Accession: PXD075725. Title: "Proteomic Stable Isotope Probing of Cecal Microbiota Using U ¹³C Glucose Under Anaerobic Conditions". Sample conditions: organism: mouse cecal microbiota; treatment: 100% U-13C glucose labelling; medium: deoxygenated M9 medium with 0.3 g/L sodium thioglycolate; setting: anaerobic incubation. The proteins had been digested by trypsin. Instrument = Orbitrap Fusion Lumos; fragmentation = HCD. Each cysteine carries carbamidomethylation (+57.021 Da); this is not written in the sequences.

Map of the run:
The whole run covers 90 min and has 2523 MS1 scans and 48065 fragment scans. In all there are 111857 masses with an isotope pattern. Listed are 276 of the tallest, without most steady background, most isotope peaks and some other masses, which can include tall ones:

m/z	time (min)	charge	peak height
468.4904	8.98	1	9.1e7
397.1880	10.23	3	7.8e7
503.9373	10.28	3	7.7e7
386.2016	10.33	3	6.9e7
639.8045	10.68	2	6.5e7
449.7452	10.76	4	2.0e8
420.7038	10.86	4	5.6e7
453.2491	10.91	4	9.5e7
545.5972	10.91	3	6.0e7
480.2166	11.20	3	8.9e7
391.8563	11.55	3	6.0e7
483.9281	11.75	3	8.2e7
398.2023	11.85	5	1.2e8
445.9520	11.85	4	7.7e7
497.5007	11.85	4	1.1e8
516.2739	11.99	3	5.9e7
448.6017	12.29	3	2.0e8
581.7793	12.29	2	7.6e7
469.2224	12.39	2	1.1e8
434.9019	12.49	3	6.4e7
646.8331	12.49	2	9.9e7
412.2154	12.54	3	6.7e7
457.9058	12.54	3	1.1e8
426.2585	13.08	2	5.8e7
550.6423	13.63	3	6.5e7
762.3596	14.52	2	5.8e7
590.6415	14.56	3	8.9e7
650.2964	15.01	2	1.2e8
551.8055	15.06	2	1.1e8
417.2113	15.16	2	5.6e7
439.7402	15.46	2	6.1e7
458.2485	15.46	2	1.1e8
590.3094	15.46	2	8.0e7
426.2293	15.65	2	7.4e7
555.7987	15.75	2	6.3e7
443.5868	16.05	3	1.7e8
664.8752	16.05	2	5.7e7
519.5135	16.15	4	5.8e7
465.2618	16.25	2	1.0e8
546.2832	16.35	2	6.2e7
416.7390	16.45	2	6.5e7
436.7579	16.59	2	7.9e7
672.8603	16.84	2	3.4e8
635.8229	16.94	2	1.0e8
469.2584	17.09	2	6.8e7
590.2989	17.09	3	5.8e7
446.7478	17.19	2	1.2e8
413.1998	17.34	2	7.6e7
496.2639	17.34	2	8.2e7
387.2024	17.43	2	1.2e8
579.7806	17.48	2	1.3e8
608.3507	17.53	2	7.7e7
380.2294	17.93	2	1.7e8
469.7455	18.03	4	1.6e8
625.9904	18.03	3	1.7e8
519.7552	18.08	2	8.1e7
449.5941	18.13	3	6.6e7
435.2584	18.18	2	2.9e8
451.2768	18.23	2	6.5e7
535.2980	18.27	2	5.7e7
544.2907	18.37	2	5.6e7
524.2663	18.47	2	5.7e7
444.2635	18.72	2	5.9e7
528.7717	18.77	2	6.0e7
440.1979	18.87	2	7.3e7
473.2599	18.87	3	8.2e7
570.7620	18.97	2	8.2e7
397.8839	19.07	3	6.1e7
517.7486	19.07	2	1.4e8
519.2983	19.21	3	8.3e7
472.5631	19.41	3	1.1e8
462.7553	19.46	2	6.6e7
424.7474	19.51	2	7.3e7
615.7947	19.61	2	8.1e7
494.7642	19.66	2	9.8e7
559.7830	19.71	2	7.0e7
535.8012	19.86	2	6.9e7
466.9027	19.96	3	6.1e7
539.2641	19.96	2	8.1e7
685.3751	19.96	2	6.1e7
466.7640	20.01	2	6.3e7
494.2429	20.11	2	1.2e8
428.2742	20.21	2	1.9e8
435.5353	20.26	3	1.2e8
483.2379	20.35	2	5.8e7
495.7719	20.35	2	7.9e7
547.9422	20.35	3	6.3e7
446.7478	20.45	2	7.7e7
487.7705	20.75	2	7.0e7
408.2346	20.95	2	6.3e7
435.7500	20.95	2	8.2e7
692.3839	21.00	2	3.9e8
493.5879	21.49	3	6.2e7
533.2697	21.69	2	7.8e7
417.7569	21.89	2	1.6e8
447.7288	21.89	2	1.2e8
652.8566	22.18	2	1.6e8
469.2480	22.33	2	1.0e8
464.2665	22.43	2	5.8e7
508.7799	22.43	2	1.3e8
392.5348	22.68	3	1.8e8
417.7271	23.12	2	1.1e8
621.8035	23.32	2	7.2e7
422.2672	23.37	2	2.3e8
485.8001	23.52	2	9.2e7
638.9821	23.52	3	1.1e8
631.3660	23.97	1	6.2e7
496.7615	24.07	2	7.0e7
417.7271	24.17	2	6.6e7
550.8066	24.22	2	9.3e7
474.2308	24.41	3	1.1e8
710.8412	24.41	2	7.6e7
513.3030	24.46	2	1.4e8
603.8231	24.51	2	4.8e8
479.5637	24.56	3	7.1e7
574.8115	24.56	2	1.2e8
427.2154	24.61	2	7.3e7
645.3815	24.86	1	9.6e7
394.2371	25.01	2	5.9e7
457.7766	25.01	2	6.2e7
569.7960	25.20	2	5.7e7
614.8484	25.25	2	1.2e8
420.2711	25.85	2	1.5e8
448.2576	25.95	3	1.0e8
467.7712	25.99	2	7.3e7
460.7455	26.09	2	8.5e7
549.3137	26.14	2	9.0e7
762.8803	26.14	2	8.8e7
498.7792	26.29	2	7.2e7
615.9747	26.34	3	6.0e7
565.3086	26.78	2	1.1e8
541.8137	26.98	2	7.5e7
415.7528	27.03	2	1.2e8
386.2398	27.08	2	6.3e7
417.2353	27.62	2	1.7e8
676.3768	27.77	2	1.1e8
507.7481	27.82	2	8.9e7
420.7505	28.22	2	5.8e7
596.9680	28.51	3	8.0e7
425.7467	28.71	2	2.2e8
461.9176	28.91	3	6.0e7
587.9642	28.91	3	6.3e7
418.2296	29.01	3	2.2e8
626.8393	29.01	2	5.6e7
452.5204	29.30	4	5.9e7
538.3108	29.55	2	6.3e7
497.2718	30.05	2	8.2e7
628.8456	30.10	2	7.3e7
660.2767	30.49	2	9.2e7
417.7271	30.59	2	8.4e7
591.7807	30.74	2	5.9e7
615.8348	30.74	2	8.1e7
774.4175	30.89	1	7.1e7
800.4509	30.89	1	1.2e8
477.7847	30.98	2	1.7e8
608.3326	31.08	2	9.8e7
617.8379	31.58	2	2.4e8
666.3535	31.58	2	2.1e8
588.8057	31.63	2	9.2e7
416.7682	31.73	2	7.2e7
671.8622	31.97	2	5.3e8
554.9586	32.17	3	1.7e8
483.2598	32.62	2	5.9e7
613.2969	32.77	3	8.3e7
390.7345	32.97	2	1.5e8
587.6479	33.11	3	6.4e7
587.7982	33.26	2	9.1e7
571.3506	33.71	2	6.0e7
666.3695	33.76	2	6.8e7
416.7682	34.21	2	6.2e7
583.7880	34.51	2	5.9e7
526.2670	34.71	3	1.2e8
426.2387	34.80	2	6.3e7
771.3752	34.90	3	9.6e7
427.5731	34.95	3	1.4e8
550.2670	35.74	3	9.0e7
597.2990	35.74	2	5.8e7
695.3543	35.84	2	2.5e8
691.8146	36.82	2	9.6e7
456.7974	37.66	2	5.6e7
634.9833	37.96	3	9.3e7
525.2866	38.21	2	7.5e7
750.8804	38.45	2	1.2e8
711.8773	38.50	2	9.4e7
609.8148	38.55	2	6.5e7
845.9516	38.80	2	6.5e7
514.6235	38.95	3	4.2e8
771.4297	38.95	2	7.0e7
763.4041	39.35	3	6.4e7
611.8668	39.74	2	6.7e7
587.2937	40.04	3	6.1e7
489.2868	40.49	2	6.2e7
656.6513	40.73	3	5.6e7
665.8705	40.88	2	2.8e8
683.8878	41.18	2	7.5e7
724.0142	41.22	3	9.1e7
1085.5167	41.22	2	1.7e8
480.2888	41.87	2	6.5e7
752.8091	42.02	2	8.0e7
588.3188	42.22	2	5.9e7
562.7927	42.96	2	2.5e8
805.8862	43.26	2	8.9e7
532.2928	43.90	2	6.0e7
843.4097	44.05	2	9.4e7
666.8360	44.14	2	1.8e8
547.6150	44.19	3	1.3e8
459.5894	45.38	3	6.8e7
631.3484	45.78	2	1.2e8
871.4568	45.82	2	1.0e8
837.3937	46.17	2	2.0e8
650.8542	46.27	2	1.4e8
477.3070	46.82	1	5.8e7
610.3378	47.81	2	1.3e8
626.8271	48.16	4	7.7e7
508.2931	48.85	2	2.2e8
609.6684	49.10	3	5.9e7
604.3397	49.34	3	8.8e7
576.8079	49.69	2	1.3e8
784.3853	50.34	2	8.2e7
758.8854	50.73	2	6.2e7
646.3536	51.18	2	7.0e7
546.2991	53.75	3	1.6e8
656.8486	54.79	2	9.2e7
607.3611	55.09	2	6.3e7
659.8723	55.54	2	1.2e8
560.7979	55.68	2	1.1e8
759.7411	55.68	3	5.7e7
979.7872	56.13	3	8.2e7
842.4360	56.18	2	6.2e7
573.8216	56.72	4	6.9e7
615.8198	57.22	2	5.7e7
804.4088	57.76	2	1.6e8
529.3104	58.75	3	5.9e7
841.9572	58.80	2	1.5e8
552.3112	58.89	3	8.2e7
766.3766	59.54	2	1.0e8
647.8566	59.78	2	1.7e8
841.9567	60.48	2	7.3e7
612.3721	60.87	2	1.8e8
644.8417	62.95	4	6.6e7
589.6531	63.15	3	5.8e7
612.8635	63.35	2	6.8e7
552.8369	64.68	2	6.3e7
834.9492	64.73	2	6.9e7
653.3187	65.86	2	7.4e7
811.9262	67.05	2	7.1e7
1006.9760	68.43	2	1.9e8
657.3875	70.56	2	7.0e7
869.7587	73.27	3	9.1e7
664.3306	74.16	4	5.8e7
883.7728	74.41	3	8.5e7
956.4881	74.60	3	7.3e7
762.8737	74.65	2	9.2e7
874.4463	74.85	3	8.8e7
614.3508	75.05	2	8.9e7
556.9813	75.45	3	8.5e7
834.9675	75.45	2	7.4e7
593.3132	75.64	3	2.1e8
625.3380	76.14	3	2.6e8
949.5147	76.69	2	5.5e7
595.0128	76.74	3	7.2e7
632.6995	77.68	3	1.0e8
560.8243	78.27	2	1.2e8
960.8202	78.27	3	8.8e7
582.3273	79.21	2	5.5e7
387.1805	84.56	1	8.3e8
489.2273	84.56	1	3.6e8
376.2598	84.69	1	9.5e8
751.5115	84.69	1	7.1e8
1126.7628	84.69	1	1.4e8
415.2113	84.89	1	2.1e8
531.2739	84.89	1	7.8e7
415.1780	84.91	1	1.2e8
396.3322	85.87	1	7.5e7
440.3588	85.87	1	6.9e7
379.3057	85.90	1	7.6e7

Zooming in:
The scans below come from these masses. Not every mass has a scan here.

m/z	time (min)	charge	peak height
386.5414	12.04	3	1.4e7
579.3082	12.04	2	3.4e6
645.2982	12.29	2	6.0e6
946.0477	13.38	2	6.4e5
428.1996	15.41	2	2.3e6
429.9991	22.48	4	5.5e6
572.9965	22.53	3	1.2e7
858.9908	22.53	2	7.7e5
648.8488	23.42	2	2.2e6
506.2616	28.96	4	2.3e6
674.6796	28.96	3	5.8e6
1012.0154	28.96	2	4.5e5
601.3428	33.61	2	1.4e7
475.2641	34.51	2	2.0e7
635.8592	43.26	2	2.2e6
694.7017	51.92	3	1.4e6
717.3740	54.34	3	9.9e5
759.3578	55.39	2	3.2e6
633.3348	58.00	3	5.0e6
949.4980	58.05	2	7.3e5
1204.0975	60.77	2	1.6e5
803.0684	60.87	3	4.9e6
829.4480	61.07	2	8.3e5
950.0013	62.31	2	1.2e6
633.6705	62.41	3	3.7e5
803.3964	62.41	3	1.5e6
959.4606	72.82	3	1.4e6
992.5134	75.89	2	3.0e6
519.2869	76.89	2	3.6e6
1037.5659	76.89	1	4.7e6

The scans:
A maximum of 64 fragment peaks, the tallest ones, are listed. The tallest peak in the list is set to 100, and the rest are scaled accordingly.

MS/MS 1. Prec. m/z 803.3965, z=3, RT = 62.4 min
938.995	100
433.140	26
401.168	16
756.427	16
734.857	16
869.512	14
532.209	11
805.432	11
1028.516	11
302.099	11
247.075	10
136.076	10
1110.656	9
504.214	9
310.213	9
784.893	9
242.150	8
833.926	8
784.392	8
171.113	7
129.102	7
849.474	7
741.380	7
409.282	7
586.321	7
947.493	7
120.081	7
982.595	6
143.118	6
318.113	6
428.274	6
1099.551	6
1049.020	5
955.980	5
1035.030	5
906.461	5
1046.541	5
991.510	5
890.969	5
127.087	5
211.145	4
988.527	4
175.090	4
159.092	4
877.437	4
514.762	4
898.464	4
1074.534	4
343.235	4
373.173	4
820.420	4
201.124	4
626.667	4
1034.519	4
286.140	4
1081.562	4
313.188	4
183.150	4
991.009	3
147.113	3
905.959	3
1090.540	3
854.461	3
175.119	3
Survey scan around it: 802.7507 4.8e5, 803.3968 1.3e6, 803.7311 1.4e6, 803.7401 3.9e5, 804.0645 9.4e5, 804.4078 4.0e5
Ion assignments: y1 +R = 175.119; y3 +RP = 428.274; y9 = 1028.516; y9++ = 514.762; y13++ = 734.857; y14++ +V = 784.392; y15++ +V = 833.926; y17++ +PL = 938.995; y18++ +V = 988.527; y20++ +AD = 1081.562; b2 +MD = 247.075; b3 +A = 318.113; b4 +D = 433.140; b5 +V = 532.209; a5 = 504.214; internal PL-CO = 183.150; internal PL = 211.145; internal ADV = 286.140; internal DAD = 302.099; internal VPL = 310.213; internal DADV = 401.168; internal VPLV = 409.282; y14++ M+1 = 784.893
Likeliest peptide: MDADVPLVVPEVN(deam)GEDALDRPR (0.85); else none of these (0.15)

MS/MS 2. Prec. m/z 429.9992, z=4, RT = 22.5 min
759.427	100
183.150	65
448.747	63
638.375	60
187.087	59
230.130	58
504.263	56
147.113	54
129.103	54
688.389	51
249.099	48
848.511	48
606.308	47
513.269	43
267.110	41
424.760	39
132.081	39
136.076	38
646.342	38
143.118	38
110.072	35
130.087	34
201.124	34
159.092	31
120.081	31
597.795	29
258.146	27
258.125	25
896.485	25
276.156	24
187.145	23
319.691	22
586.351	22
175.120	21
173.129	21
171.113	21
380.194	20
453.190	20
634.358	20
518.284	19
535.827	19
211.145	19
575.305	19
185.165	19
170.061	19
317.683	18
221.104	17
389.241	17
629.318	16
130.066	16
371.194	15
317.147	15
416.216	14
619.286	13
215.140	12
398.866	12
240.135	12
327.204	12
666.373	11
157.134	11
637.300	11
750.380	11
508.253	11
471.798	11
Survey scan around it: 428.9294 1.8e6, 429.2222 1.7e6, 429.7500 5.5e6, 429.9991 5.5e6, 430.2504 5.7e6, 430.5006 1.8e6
Ion assignments: y1 +R = 175.120; y5 = 638.375; y5++ = 319.691; y7 +PL = 848.511; y7++ = 424.760; b4 = 317.147; b5 +V = 416.216; imm(H) = 110.072
Likeliest peptide: STGAVVSGPIPLPTHKR (0.90)

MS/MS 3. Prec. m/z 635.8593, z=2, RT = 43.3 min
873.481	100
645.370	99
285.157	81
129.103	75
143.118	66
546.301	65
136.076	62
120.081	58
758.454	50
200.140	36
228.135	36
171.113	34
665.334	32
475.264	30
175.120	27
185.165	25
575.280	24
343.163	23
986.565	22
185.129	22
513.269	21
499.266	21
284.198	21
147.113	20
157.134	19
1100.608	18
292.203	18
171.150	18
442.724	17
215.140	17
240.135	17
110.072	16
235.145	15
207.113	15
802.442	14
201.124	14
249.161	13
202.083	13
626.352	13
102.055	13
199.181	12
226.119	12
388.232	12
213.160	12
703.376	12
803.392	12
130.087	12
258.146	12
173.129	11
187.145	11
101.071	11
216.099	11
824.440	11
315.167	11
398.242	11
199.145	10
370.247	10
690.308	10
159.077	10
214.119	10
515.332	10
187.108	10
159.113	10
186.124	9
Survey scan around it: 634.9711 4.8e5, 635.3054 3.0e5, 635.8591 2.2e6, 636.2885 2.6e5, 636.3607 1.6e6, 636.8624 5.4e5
Ion assignments: y1 +R = 175.120; y4 +GGV = 388.232; y5 +S = 475.264; y6 +A = 546.301; y7 +V = 645.370; y8 +I = 758.454; y9 +D = 873.481; y10 +L = 986.565; y11 +N = 1100.608; b2 +AV = 171.113; b3 +N = 285.157; b4 +L = 398.242; b5 +D = 513.269; b6 +I = 626.352; a2 = 143.118; a4 = 370.247; internal AS = 159.077; internal IV-CO = 185.165; internal VN-CO = 186.124; internal NL-CO = 200.140; internal SGG = 202.083; internal IV = 213.160; internal VN = 214.119; internal ASG = 216.099; internal NL = 228.135; internal VAS-H2O = 240.135; internal VAS = 258.146; internal IVA = 284.198; internal VASG = 315.167; internal NLD = 343.163
Likeliest peptide: AVNLDIVASGGVR (0.99)

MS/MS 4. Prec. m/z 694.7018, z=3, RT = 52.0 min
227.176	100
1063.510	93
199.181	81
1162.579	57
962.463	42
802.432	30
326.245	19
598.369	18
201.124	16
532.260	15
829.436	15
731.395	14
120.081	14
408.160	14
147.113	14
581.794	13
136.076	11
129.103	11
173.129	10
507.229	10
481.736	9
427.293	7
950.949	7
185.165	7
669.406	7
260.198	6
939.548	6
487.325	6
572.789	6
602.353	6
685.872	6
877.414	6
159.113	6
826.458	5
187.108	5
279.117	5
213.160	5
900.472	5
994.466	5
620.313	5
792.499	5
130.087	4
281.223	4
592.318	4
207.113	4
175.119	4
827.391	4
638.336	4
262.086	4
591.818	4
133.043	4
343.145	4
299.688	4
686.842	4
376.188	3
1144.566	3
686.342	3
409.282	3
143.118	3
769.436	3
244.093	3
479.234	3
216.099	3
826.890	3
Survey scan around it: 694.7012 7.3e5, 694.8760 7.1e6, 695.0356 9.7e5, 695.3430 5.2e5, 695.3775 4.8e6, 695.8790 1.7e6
Ion assignments: y1 +R = 175.119; y5 = 598.369; y5++ = 299.688; y6 +A = 669.406; y7 +C = 829.436; y8 +A = 900.472; b6 = 769.436; b7 +G = 826.458; b8 +I = 939.548; b10++ +NE = 591.818; y11-NH3++ = 620.313; imm(C(cam)) = 133.043; b10++ M+1 = 592.318
Likeliest peptide: IREWIAGINEACAPIVNR (0.90)
Likely co-fragmented peptide: LLVTCAEDNLLK [z=2] - y1 = 147.113; b2 = 227.176; y2 = 260.198; b3 = 326.245; b4 = 427.293; y4 = 487.325; y5 = 602.353; y6 = 731.395; y7 = 802.432; y8 = 962.463; y9 = 1063.510; y10 = 1162.579

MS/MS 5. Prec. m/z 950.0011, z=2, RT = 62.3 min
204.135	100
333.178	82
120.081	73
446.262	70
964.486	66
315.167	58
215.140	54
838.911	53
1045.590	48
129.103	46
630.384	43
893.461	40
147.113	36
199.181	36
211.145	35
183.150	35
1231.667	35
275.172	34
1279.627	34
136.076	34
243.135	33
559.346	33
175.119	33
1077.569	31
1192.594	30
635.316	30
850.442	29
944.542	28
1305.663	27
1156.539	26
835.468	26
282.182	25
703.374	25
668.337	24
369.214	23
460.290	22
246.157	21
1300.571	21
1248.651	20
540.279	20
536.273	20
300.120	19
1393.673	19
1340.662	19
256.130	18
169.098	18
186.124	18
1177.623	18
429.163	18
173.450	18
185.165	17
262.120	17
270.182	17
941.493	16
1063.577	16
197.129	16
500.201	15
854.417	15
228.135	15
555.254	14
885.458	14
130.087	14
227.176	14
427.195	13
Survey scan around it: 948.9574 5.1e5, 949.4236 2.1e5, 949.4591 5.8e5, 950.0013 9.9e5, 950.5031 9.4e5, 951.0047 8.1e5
Ion assignments: y1 +K = 147.113; y2 +G = 204.135; y3 +E = 333.178; y4 +I = 446.262; y5 +L = 559.346; y6 +A = 630.384; y9 +SNI = 944.542; y10 +T = 1045.590; y11 +W = 1231.667; y17++ = 893.461; b2 +LP = 211.145; b3 +A = 282.182; b4 +S = 369.214; b6 +GN = 540.279; b7 +Q = 668.337; b8 +W = 854.417; b11 +TSN = 1156.539; b13 +IA = 1340.662; y1-H2O = 129.103; y1-NH3 = 130.087; y2-H2O = 186.124; y3-H2O = 315.167; a2 = 183.150; parent-NH3++ = 941.493; internal PA = 169.098; internal LI-CO = 199.181; internal LI = 227.176; internal NI = 228.135; internal PAS = 256.130; internal PASGN = 427.195; internal PASGNQ = 555.254
Likeliest peptide: LPASGNQWTSNIALIEGK (0.99)
Likely co-fragmented peptide: ELFNNSDINFNETLAR [z=2] - y1 = 175.119; b2 = 243.135; y2 = 246.157; y4 = 460.290; y6 = 703.374; y7 = 850.442; y8 = 964.486; y9 = 1077.569; y10 = 1192.594; y11 = 1279.627; y12 = 1393.673

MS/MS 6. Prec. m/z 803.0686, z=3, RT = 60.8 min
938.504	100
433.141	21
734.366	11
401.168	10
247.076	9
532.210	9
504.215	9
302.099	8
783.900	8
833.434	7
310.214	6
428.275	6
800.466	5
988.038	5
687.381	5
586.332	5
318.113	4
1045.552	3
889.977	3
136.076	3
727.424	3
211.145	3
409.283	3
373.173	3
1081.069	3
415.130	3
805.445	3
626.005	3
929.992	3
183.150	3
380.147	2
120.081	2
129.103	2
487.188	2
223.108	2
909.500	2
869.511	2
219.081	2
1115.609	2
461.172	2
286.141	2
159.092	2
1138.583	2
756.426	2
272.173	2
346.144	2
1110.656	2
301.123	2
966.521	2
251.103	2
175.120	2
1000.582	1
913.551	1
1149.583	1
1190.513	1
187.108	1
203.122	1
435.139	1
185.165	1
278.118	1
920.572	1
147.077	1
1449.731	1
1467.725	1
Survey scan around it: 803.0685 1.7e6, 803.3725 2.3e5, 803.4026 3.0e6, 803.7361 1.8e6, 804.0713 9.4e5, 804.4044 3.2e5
Compared with scan 1, the neutral mass is about 0.98 Da lighter. Shared peaks include scan 1's b2, b3, b4, b5, y1 and y3. Moved by the same mass, divided by the ion's charge: that scan's y13++ to 734.366, y14++ to 783.900, y15++ to 833.434, y17++ to 938.504, y18++ to 988.038.
Ion assignments: y1 +R = 175.120; y2 +P = 272.173; y3 +R = 428.275; y6 +ALD = 727.424; y13 = 1467.725; y13++ = 734.366; y14++ +V = 783.900; y15++ +V = 833.434; y16++ +L = 889.977; y17++ +P = 938.504; y18++ +V = 988.038; y19++ +D = 1045.552; y20++ +A = 1081.069; y21++ +D = 1138.583; b2 +MD = 247.076; b3 +A = 318.113; b4 +D = 433.141; b5 +V = 532.210; y17-NH3++ = 929.992; b4-H2O = 415.130; a2 = 219.081; a5 = 504.215; internal PL-CO = 183.150; internal PL = 211.145; internal ADV = 286.141; internal DAD = 302.099; internal VPL = 310.214; internal DADV = 401.168; internal VPLV = 409.283
Likeliest peptide: MDADVPLVVPEVNGEDALDRPR (0.99)

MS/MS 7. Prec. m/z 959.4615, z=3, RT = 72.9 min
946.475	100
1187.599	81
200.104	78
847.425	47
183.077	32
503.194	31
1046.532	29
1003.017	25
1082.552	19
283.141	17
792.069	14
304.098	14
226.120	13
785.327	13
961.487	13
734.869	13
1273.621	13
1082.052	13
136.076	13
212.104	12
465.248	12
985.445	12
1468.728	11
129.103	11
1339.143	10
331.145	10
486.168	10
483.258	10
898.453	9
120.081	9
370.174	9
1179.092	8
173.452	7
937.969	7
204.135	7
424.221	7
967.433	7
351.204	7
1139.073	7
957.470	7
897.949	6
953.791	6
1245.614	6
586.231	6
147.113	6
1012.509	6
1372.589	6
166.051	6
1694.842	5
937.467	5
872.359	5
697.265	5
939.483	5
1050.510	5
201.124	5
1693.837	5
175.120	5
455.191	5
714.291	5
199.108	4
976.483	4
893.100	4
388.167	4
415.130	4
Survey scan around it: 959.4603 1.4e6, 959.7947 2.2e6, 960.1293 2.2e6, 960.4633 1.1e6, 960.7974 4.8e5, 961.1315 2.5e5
Ion assignments: y1 +K = 147.113; y2 +G = 204.135; y3 +F = 351.204; y13 = 1468.728; y13++ = 734.869; y15 +PQ = 1693.837; y15++ = 847.425; y16++ +T = 897.949; y17++ +P = 946.475; y18++ +L = 1003.017; y19++ +S = 1046.532; y20++ +A = 1082.052; y21++ +N = 1139.073; y22++ +P = 1187.599; y24++ +GD = 1273.621; y25++ +M = 1339.143; y25+++ = 893.100; b2 +AQ = 200.104; b3 +M = 331.145; b4 +G = 388.167; b5 +D = 503.194; b7 +PN = 714.291; b8 +A = 785.327; b9 +S = 872.359; b10 +L = 985.445; y1-H2O = 129.103; y17-H2O++ = 937.467; y17-NH3++ = 937.969; y22-NH3++ = 1179.092; b2-NH3 = 183.077; b5-NH3 = 486.168; b7-NH3 = 697.265; b10-H2O = 967.433; parent-NH3+++ = 953.791; internal PT = 199.108; internal SL = 201.124; internal PN = 212.104; internal PQ = 226.120; internal PNA = 283.141; internal MGD = 304.098; internal PNAS = 370.174; internal PTPQ = 424.221; internal PNASL = 483.258; imm(F) = 120.081; y16++ M+1 = 898.453; y20++ M+1 = 1082.552; y15 M+1 = 1694.842
Likeliest peptide: AQMGDPNASLPTPQPVMMRPMFGAFGK (0.99)

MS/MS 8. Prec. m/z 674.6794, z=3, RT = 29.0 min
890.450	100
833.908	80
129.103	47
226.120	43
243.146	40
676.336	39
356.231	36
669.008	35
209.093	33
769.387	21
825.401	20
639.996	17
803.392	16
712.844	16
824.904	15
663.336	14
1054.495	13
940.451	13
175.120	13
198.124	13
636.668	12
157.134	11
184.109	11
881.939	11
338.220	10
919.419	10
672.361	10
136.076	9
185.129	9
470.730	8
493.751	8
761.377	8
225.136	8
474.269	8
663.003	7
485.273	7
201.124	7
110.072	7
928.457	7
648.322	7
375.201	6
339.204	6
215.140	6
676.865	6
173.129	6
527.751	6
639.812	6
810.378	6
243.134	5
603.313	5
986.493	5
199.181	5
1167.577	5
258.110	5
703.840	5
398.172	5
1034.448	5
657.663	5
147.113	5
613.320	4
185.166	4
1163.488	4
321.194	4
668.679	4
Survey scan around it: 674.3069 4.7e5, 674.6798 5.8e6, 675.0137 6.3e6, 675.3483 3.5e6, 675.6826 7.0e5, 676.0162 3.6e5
Ion assignments: y1 +R = 175.120; y3 +AE = 375.201; y4 +V = 474.269; y5 +E = 603.313; y7 +EA = 803.392; y8 +H = 940.451; y8++ = 470.730; y9 +N = 1054.495; y9++ = 527.751; y10 +L = 1167.577; y11++ +Q = 648.322; y12++ +E = 712.844; y13++ +I = 769.387; y14++ +E = 833.908; y15++ +I = 890.450; y16+++ +K = 636.668; b2 +NK = 243.146; b3 +I = 356.231; b4 +E = 485.273; y11-NH3++ = 639.812; y12-H2O++ = 703.840; y14-H2O++ = 824.904; y14-NH3++ = 825.401; y15-NH3++ = 881.939; b2-H2O = 225.136; b2-NH3 = 226.120; b3-H2O = 338.220; b3-NH3 = 339.204; parent-H2O+++ = 668.679; parent-NH3+++ = 669.008; internal IE-CO = 215.140; internal IE = 243.134; internal EQ = 258.110; imm(H) = 110.072
Likeliest peptide: NKIEIEQLNHEAEVAER (0.99)

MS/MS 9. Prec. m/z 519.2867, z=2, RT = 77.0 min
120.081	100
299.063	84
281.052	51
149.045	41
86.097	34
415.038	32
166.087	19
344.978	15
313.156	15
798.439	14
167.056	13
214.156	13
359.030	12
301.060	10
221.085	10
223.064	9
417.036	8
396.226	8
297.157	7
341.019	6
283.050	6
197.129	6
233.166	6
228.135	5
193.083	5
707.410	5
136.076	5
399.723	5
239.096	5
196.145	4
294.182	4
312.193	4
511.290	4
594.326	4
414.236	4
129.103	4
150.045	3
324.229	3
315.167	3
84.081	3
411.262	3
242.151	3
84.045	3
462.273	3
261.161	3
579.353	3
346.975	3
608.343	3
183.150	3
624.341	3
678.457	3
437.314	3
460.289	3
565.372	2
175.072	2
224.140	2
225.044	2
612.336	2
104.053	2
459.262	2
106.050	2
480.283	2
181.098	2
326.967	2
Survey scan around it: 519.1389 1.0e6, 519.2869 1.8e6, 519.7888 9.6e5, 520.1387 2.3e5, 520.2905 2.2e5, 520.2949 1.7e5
Ion assignments: y1 +F = 166.087; y2 +F = 313.156; y5 +PTL = 624.341; b2 +VQ = 228.135; b3 +S = 315.167; b4 +V = 414.236; b5 +P = 511.290; b6 +T = 612.336; b3-H2O = 297.157; b4-H2O = 396.226; b6-H2O = 594.326; b7-H2O = 707.410; internal PTL-H2O = 294.182; internal PTL = 312.193; internal VPTL = 411.262; internal PTLF = 459.262; imm(Q-NH3) = 84.045; imm(L/I) = 86.097; imm(F) = 120.081
Likeliest peptide: VQSVPTLFF (0.99)

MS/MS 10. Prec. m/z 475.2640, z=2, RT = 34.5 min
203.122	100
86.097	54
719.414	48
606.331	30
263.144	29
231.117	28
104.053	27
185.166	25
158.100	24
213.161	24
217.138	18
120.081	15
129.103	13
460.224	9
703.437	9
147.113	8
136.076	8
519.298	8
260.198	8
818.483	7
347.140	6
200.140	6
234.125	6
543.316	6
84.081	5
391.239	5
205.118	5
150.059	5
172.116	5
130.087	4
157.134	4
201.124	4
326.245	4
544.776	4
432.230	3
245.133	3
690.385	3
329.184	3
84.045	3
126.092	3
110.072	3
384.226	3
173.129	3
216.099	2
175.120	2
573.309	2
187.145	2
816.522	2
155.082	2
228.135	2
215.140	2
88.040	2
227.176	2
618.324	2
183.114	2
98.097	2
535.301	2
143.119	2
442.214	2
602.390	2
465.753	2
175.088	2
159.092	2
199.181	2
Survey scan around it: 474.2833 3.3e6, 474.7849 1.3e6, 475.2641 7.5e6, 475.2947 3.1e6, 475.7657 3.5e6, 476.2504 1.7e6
Ion assignments: y1 +K = 147.113; y2 +L = 260.198; y3 +M = 391.239; y5 +GA = 519.298; y6 +S = 606.331; y7 +I = 719.414; y8 +V = 818.483; b2 +MV = 231.117; y1-H2O = 129.103; y1-NH3 = 130.087; a2 = 203.122; internal IS-CO = 173.129; internal IS-H2O = 183.114; internal VI-CO = 185.166; internal IS = 201.124; internal VI = 213.161; internal SGA = 216.099; internal ML-CO = 217.138; internal ML = 245.133; internal ISGA = 329.184; internal SGAM = 347.140; imm(K-NH3) = 84.081; imm(L/I) = 86.097; imm(M) = 104.053
Likeliest peptide: MVISGAMLK (0.99)

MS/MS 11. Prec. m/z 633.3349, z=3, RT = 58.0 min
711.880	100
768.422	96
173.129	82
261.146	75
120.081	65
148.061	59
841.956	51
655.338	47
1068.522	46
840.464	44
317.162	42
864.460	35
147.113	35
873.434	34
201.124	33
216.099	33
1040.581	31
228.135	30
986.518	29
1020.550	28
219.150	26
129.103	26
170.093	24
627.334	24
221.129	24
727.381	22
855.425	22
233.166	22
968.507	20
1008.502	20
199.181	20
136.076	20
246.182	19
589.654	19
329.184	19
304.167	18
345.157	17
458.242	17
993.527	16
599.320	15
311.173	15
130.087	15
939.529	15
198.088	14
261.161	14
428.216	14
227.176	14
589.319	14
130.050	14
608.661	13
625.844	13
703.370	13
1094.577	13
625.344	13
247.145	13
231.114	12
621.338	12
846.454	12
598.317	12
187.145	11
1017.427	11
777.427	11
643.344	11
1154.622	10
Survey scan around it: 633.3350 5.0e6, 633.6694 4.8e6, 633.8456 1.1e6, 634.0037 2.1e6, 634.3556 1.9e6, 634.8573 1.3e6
Ion assignments: y1 +K = 147.113; y2 +V = 246.182; y7 = 846.454; y8 +F = 993.527; y9 +T = 1094.577; y10++ +T = 598.317; y11++ +N = 655.338; y12++ +L = 711.880; y13++ +L = 768.422; y14++ +F = 841.956; b3 +GGT = 216.099; y1-H2O = 129.103; y1-NH3 = 130.087; b3-H2O = 198.088; b4-H2O = 345.157; b5-H2O = 458.242; parent-H2O+++ = 627.334; internal LNT-H2O = 311.173; internal LNT = 329.184; imm(F) = 120.081
Likeliest peptide: GGTFLLNTTFDKDEIVK (0.99)

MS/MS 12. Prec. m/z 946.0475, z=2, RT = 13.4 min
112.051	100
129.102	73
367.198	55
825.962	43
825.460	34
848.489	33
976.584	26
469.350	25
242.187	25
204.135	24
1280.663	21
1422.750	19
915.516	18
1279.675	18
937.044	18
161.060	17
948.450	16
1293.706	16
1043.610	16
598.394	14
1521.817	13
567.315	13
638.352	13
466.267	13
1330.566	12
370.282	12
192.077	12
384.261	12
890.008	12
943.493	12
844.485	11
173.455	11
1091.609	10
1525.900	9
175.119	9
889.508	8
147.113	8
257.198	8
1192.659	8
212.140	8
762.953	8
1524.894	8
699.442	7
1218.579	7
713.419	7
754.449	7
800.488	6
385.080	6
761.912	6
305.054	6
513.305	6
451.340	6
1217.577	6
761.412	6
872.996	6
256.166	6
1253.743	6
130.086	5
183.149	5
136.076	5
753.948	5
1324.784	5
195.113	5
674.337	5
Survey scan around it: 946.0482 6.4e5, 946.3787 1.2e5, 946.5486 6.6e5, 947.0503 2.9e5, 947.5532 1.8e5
Ion assignments: none made
Likeliest peptide: unidentified

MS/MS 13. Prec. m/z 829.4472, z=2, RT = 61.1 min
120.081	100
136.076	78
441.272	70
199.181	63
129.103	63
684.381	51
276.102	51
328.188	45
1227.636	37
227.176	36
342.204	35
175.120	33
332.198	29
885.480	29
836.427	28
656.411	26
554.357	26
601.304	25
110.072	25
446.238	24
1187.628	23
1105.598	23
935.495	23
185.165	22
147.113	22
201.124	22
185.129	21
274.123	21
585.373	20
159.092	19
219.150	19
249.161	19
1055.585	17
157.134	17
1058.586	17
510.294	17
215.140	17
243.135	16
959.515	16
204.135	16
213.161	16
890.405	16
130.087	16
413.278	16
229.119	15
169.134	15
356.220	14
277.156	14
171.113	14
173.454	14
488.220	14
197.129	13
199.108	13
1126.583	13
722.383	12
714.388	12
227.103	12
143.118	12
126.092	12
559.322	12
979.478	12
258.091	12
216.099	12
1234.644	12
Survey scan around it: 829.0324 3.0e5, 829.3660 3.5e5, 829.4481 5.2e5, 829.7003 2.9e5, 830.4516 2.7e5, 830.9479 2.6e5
Ion assignments: y1 +R = 175.120; y5 = 585.373; y6 +A = 656.411; y8 +ND = 885.480; y10 +GI = 1055.585; y12 +GD = 1227.636; b2 +LA = 185.129; b3 +F = 332.198; a2 = 157.134; imm(F) = 120.081
Likeliest peptide: LAFVGDGINDAPVLTR (0.99)

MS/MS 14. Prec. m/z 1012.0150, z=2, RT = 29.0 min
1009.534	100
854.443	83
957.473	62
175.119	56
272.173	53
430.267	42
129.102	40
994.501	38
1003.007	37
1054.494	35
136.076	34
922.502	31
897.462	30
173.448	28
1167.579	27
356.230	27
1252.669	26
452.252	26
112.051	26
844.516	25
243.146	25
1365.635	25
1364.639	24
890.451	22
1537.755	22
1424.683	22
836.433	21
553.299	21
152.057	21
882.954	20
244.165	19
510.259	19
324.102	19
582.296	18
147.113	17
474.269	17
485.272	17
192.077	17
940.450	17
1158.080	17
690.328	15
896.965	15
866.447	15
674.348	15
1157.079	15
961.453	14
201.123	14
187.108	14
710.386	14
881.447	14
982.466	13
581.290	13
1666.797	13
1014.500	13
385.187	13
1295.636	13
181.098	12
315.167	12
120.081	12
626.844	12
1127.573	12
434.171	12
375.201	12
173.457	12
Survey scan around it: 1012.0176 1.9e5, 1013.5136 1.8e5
Ion assignments: y1 +R = 175.119; y3 +AE = 375.201; y4 +V = 474.269; y6 +AE = 674.348; y8 +HE = 940.450; y9 +N = 1054.494; y10 +L = 1167.579; y11 +Q = 1295.636; y12 +E = 1424.683; y13 +I = 1537.755; y14 +E = 1666.797; y15++ +I = 890.451; b2 +NK = 243.146; b3 +I = 356.230; b4 +E = 485.272; y15-H2O++ = 881.447; parent-NH3++ = 1003.007
Likeliest peptide: NKIEIEQLNHEAEVAER with an M+1 precursor (0.98)

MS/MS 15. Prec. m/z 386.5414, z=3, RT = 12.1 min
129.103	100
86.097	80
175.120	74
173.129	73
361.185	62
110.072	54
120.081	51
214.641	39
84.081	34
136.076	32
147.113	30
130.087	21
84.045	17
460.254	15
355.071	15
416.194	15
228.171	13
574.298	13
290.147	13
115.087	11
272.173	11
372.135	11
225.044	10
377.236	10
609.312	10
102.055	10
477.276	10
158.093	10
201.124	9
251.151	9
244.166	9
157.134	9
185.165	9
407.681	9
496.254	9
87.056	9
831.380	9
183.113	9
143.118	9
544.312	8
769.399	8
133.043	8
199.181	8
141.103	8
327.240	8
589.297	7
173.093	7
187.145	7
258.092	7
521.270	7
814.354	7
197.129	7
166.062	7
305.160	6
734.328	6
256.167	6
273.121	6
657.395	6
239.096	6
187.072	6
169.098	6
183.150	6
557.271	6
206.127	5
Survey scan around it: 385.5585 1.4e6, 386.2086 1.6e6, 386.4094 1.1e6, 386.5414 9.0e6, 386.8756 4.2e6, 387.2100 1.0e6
Ion assignments: y1 +R = 175.120; y2 +D = 290.147; y3 +A = 361.185; y4 +V = 460.254; y5 +N = 574.298; y6 +C = 734.328; y7 +P = 831.380; y7++ = 416.194; b2 +VK = 228.171; b3 +V = 327.240; y1-NH3 = 158.093; y2-NH3 = 273.121; y5-NH3 = 557.271; y7-NH3 = 814.354; y7-NH3++ = 407.681; internal PCN = 372.135; imm(K-NH3) = 84.081; imm(N) = 87.056; imm(C(cam)) = 133.043
Likeliest peptide: VKVPCNVADR (0.99)

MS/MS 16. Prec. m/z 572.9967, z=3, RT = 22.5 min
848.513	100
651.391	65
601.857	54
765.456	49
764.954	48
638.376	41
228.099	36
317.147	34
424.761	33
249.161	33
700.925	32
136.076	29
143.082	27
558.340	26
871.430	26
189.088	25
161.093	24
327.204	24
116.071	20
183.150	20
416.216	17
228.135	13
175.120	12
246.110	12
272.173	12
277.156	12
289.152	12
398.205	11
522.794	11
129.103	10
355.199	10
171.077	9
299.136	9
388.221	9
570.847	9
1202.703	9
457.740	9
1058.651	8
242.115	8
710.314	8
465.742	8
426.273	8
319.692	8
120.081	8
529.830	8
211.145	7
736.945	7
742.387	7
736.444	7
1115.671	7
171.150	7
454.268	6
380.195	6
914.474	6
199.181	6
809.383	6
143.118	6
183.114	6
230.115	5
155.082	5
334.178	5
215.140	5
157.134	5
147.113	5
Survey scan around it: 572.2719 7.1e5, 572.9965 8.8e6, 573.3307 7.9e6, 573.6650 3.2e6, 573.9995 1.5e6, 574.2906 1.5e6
The same neutral mass as scan 2, in a different charge state and at about the same time. Recurring here: scan 2's b4, b5, y1, y5, y5++, y7 and y7++.
Ion assignments: y1 +R = 175.120; y5 = 638.376; y5++ = 319.692; y7 +PL = 848.513; y7++ = 424.761; y9 +PI = 1058.651; y9++ = 529.830; y10 +G = 1115.671; y10++ = 558.340; y11 +S = 1202.703; y11++ = 601.857; y12++ +V = 651.391; y13++ +V = 700.925; y14++ +A = 736.444; y15++ +G = 764.954; b2 +ST = 189.088; b3 +G = 246.110; b4 +A = 317.147; b5 +V = 416.216; b2-H2O = 171.077; b3-H2O = 228.099; b4-H2O = 299.136; b5-H2O = 398.205; a2 = 161.093; a4 = 289.152; a5 = 388.221; internal GP = 155.082; internal PI-CO = 183.150; internal PI = 211.145; internal GAV = 228.135; internal TGA = 230.115; internal SGP = 242.115; internal GAVV = 327.204; internal SGPI = 355.199; y14++ M+1 = 736.945; y15++ M+1 = 765.456
Likeliest peptide: STGAVVSGPIPLPTHKR (0.99)

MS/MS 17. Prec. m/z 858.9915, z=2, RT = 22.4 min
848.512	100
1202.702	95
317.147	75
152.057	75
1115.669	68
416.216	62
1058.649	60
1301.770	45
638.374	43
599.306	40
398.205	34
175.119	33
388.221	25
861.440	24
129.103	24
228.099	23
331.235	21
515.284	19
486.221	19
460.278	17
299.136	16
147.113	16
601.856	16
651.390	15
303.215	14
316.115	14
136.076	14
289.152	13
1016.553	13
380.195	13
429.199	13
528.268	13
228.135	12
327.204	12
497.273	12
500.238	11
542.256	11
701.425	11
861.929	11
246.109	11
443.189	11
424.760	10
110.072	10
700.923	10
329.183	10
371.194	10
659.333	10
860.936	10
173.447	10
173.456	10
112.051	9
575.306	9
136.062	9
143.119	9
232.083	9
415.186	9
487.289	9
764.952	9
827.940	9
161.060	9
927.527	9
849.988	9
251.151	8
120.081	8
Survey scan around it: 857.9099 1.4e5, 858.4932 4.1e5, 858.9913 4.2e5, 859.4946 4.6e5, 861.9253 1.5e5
Same neutral mass as scan 16, at another charge and at about the same time. Shared peaks include that scan's y7, y9, y10, y11, y11++, y12++, y13++ and y15++.
Ion assignments: y1 +R = 175.119; y2 +K = 303.215; y5 +PTH = 638.374; y7 +PL = 848.512; y9 +PI = 1058.649; y10 +G = 1115.669; y11 +S = 1202.702; y11++ = 601.856; y12 +V = 1301.770; y12++ = 651.390; y13++ +V = 700.923; y15++ +GA = 764.952; b3 +STG = 246.109; b4 +A = 317.147; b5 +V = 416.216; b6 +V = 515.284; b8 +SG = 659.333; b3-H2O = 228.099; b4-H2O = 299.136; b5-H2O = 398.205; b6-H2O = 497.273; a4 = 289.152; a5 = 388.221; a6 = 487.289; parent-H2O++ = 849.988; internal GAV = 228.135; internal GAVV = 327.204; internal TGAV = 329.183; imm(H) = 110.072; y13++ M+1 = 701.425
Likeliest peptide: STGAVVSGPIPLPTHKR (0.99)

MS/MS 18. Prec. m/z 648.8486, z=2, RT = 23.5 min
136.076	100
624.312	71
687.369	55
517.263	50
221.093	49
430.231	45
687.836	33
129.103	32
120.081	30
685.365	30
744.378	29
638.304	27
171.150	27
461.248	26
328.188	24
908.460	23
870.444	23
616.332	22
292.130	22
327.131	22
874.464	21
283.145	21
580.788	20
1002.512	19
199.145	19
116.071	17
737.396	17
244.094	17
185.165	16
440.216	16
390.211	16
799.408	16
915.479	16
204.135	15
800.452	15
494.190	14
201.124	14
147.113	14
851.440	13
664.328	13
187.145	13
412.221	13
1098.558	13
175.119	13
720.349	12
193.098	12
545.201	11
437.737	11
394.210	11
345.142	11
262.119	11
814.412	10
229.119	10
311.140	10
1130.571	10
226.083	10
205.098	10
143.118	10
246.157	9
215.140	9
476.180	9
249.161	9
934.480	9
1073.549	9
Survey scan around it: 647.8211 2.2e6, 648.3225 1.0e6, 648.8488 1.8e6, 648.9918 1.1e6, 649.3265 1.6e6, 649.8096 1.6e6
Ion assignments: y1 +R = 175.119; y2 +A = 246.157; y6 = 685.365; y7 +N = 799.408; y8 +A = 870.444; y10 +EV = 1098.558; b2 +VV = 199.145; b3 +E = 328.188; a2 = 171.150
Likeliest peptide: VVEVANPNLDAR (0.90)

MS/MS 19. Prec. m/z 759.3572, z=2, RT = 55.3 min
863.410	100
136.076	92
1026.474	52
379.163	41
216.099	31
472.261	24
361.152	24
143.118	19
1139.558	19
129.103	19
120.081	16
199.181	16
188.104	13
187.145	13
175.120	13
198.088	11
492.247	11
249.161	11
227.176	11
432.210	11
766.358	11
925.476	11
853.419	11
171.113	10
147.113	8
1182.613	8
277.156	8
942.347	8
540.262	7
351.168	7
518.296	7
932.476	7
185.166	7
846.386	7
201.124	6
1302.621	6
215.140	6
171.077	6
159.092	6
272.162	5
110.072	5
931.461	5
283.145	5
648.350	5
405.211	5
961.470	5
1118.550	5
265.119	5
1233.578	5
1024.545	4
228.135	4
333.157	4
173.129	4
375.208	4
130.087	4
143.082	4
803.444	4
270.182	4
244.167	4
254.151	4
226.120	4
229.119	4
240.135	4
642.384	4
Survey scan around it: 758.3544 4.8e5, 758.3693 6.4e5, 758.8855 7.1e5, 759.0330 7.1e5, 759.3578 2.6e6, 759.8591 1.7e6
Ion assignments: y1 +R = 175.120; y4 +FSM = 540.262; y6 +PE = 766.358; y7 +P = 863.410; y7++ = 432.210; y8 +Y = 1026.474; y9 +I = 1139.558; y10 +Y = 1302.621; b2 +NT = 216.099; b3 +Y = 379.163; b4 +I = 492.247; y7-NH3 = 846.386; b2-H2O = 198.088; b3-H2O = 361.152; a2 = 188.104; a3 = 351.168; internal YI-CO = 249.161; internal TY = 265.119; internal YI = 277.156; imm(F) = 120.081; imm(Y) = 136.076
Likeliest peptide: NTYIYPPEFSMR (0.99)

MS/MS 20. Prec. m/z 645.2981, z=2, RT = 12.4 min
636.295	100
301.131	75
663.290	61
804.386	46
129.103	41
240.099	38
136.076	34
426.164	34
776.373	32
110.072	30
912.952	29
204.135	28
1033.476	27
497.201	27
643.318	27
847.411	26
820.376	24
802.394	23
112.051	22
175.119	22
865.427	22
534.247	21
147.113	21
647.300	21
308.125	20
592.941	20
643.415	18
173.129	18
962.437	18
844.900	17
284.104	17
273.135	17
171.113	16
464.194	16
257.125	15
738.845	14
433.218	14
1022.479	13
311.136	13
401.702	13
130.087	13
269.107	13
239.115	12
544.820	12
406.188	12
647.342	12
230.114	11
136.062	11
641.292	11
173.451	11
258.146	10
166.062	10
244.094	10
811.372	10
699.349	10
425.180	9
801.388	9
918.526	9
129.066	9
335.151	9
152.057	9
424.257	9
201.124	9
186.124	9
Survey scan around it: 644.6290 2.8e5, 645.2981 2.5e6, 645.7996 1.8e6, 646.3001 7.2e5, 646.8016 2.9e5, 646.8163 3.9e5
Ion assignments: y1 +R = 175.119; y2 +C = 335.151; y3 +A = 406.188; y4 +Q = 534.247; y5 +E = 663.290; y6 +I = 776.373; y7 +A = 847.411; y8 +D = 962.437; y9 +A = 1033.476; b2 +QQ = 257.125; b2-H2O = 239.115; b2-NH3 = 240.099; b3-NH3 = 311.136; b4-H2O = 425.180; b4-NH3 = 426.164; b5-NH3 = 497.201; parent-H2O++ = 636.295
Likeliest peptide: QQADAIEQACR (0.99)

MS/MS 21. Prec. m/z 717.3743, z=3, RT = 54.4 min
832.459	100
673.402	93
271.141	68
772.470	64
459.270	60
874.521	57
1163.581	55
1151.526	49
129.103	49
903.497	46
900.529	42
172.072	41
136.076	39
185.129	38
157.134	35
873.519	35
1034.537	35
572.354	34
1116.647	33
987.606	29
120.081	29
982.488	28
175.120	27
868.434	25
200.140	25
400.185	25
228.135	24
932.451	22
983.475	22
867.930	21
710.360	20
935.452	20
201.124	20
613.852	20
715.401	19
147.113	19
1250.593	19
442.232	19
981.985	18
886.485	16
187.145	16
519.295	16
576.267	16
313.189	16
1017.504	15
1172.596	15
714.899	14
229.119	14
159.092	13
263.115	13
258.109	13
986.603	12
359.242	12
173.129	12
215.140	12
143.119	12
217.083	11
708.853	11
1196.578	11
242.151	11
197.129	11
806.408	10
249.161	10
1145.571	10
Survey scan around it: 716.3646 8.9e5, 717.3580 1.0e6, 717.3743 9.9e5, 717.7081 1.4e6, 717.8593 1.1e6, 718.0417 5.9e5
Ion assignments: y1 +R = 175.120; y4 +GQV = 459.270; y5 +L = 572.354; y6 +T = 673.402; y7 +V = 772.470; y8 +Q = 900.529; b5 = 519.295; b8 +TDA = 806.408; b9 +E = 935.452; b11 +TD = 1151.526; b11++ = 576.267; b12 +V = 1250.593; internal AGV = 228.135; internal DVQV = 442.232; imm(Y) = 136.076
Likeliest peptide: KYAGVTDAETDVQVTLGQVR (0.99)
Likely co-fragmented peptide: NGVEMAPIDNFVK [z=2] - y1 = 147.113; b2 = 172.072; b3 = 271.141; b4 = 400.185; y7 = 832.459; y8 = 903.497; y9 = 1034.537; y10 = 1163.581

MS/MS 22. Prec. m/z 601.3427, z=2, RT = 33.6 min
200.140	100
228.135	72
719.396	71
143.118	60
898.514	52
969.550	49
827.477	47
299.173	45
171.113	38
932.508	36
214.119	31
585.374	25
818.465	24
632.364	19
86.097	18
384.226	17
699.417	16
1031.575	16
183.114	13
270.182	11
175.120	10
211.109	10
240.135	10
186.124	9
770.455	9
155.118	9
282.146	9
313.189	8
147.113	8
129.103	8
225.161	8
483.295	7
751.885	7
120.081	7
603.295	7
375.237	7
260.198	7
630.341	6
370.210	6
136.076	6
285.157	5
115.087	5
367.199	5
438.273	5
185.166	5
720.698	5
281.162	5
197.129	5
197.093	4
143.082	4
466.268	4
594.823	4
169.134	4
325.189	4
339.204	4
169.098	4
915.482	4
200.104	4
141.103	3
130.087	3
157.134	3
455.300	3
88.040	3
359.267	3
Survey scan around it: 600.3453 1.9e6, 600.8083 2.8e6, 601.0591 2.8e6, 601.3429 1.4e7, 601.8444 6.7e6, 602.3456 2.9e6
Ion assignments: y1 +K = 147.113; y2 +L = 260.198; y3 +V = 359.267; y6 +GTD = 632.364; y7 +S = 719.396; y8 +V = 818.465; y9 +N = 932.508; y10 +V = 1031.575; b2 +AV = 171.113; b3 +V = 270.182; b4 +N = 384.226; b5 +V = 483.295; y1-H2O = 129.103; y1-NH3 = 130.087; y9-NH3 = 915.482; b4-NH3 = 367.199; b5-NH3 = 466.268; a2 = 143.118; a5 = 455.300; internal VVN = 313.189; imm(L/I) = 86.097; imm(D) = 88.040
Likeliest peptide: AVVNVSGTDVLK (0.99)

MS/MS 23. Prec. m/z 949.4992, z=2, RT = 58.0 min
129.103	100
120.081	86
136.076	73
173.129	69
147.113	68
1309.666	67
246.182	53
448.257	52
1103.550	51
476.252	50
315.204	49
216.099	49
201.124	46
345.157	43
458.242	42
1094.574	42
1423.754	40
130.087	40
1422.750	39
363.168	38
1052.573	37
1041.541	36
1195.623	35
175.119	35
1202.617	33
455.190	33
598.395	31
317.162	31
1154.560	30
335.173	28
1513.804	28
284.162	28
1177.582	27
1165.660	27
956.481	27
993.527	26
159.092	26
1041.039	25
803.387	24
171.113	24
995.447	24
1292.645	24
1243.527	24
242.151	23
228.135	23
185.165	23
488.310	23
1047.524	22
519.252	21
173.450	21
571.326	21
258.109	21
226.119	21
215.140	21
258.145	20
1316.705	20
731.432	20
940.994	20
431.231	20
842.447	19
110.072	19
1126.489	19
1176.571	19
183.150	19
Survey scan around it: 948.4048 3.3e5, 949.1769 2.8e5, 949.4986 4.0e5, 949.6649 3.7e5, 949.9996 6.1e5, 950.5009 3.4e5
The same neutral mass as scan 11, in a different charge state and at about the same time. Shared peaks include scan 11's b3, y1, y2, y8 and y9.
Ion assignments: y1 +K = 147.113; y2 +V = 246.182; y4 +EI = 488.310; y6 +KD = 731.432; y8 +FD = 993.527; y9 +T = 1094.574; y10 +T = 1195.623; y11 +N = 1309.666; y12 +L = 1422.750; b3 +GGT = 216.099; b4 +F = 363.168; b5 +L = 476.252; y1-H2O = 129.103; y1-NH3 = 130.087; y11-NH3 = 1292.645; b4-H2O = 345.157; b5-H2O = 458.242; b6-H2O = 571.326; a4 = 335.173; a5 = 448.257; parent-NH3++ = 940.994; imm(F) = 120.081; y12 M+1 = 1423.754
Likeliest peptide: GGTFLLNTTFDKDEIVK (0.99)

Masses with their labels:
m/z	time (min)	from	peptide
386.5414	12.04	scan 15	VKVPCNVADR
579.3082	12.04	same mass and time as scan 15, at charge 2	VKVPCNVADR
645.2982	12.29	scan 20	QQADAIEQACR
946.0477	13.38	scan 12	unassigned
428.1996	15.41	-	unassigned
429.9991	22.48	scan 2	STGAVVSGPIPLPTHKR
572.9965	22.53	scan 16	STGAVVSGPIPLPTHKR
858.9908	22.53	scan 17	STGAVVSGPIPLPTHKR
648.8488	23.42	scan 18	VVEVANPNLDAR
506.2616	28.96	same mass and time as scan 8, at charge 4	NKIEIEQLNHEAEVAER
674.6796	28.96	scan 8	NKIEIEQLNHEAEVAER
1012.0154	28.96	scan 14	NKIEIEQLNHEAEVAER with an M+1 precursor
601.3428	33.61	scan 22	AVVNVSGTDVLK
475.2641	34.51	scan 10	MVISGAMLK
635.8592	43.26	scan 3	AVNLDIVASGGVR
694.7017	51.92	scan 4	IREWIAGINEACAPIVNR
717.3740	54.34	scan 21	KYAGVTDAETDVQVTLGQVR
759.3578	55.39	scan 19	NTYIYPPEFSMR
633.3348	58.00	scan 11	GGTFLLNTTFDKDEIVK
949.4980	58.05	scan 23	GGTFLLNTTFDKDEIVK
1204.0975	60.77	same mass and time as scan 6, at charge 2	MDADVPLVVPEVNGEDALDRPR
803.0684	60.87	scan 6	MDADVPLVVPEVNGEDALDRPR
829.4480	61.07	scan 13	LAFVGDGINDAPVLTR
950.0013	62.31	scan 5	LPASGNQWTSNIALIEGK
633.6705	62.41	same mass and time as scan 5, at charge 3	LPASGNQWTSNIALIEGK
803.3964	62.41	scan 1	MDADVPLVVPEVN(deam)GEDALDRPR
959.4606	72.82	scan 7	AQMGDPNASLPTPQPVMMRPMFGAFGK
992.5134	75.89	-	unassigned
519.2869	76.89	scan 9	VQSVPTLFF
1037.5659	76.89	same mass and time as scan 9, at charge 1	VQSVPTLFF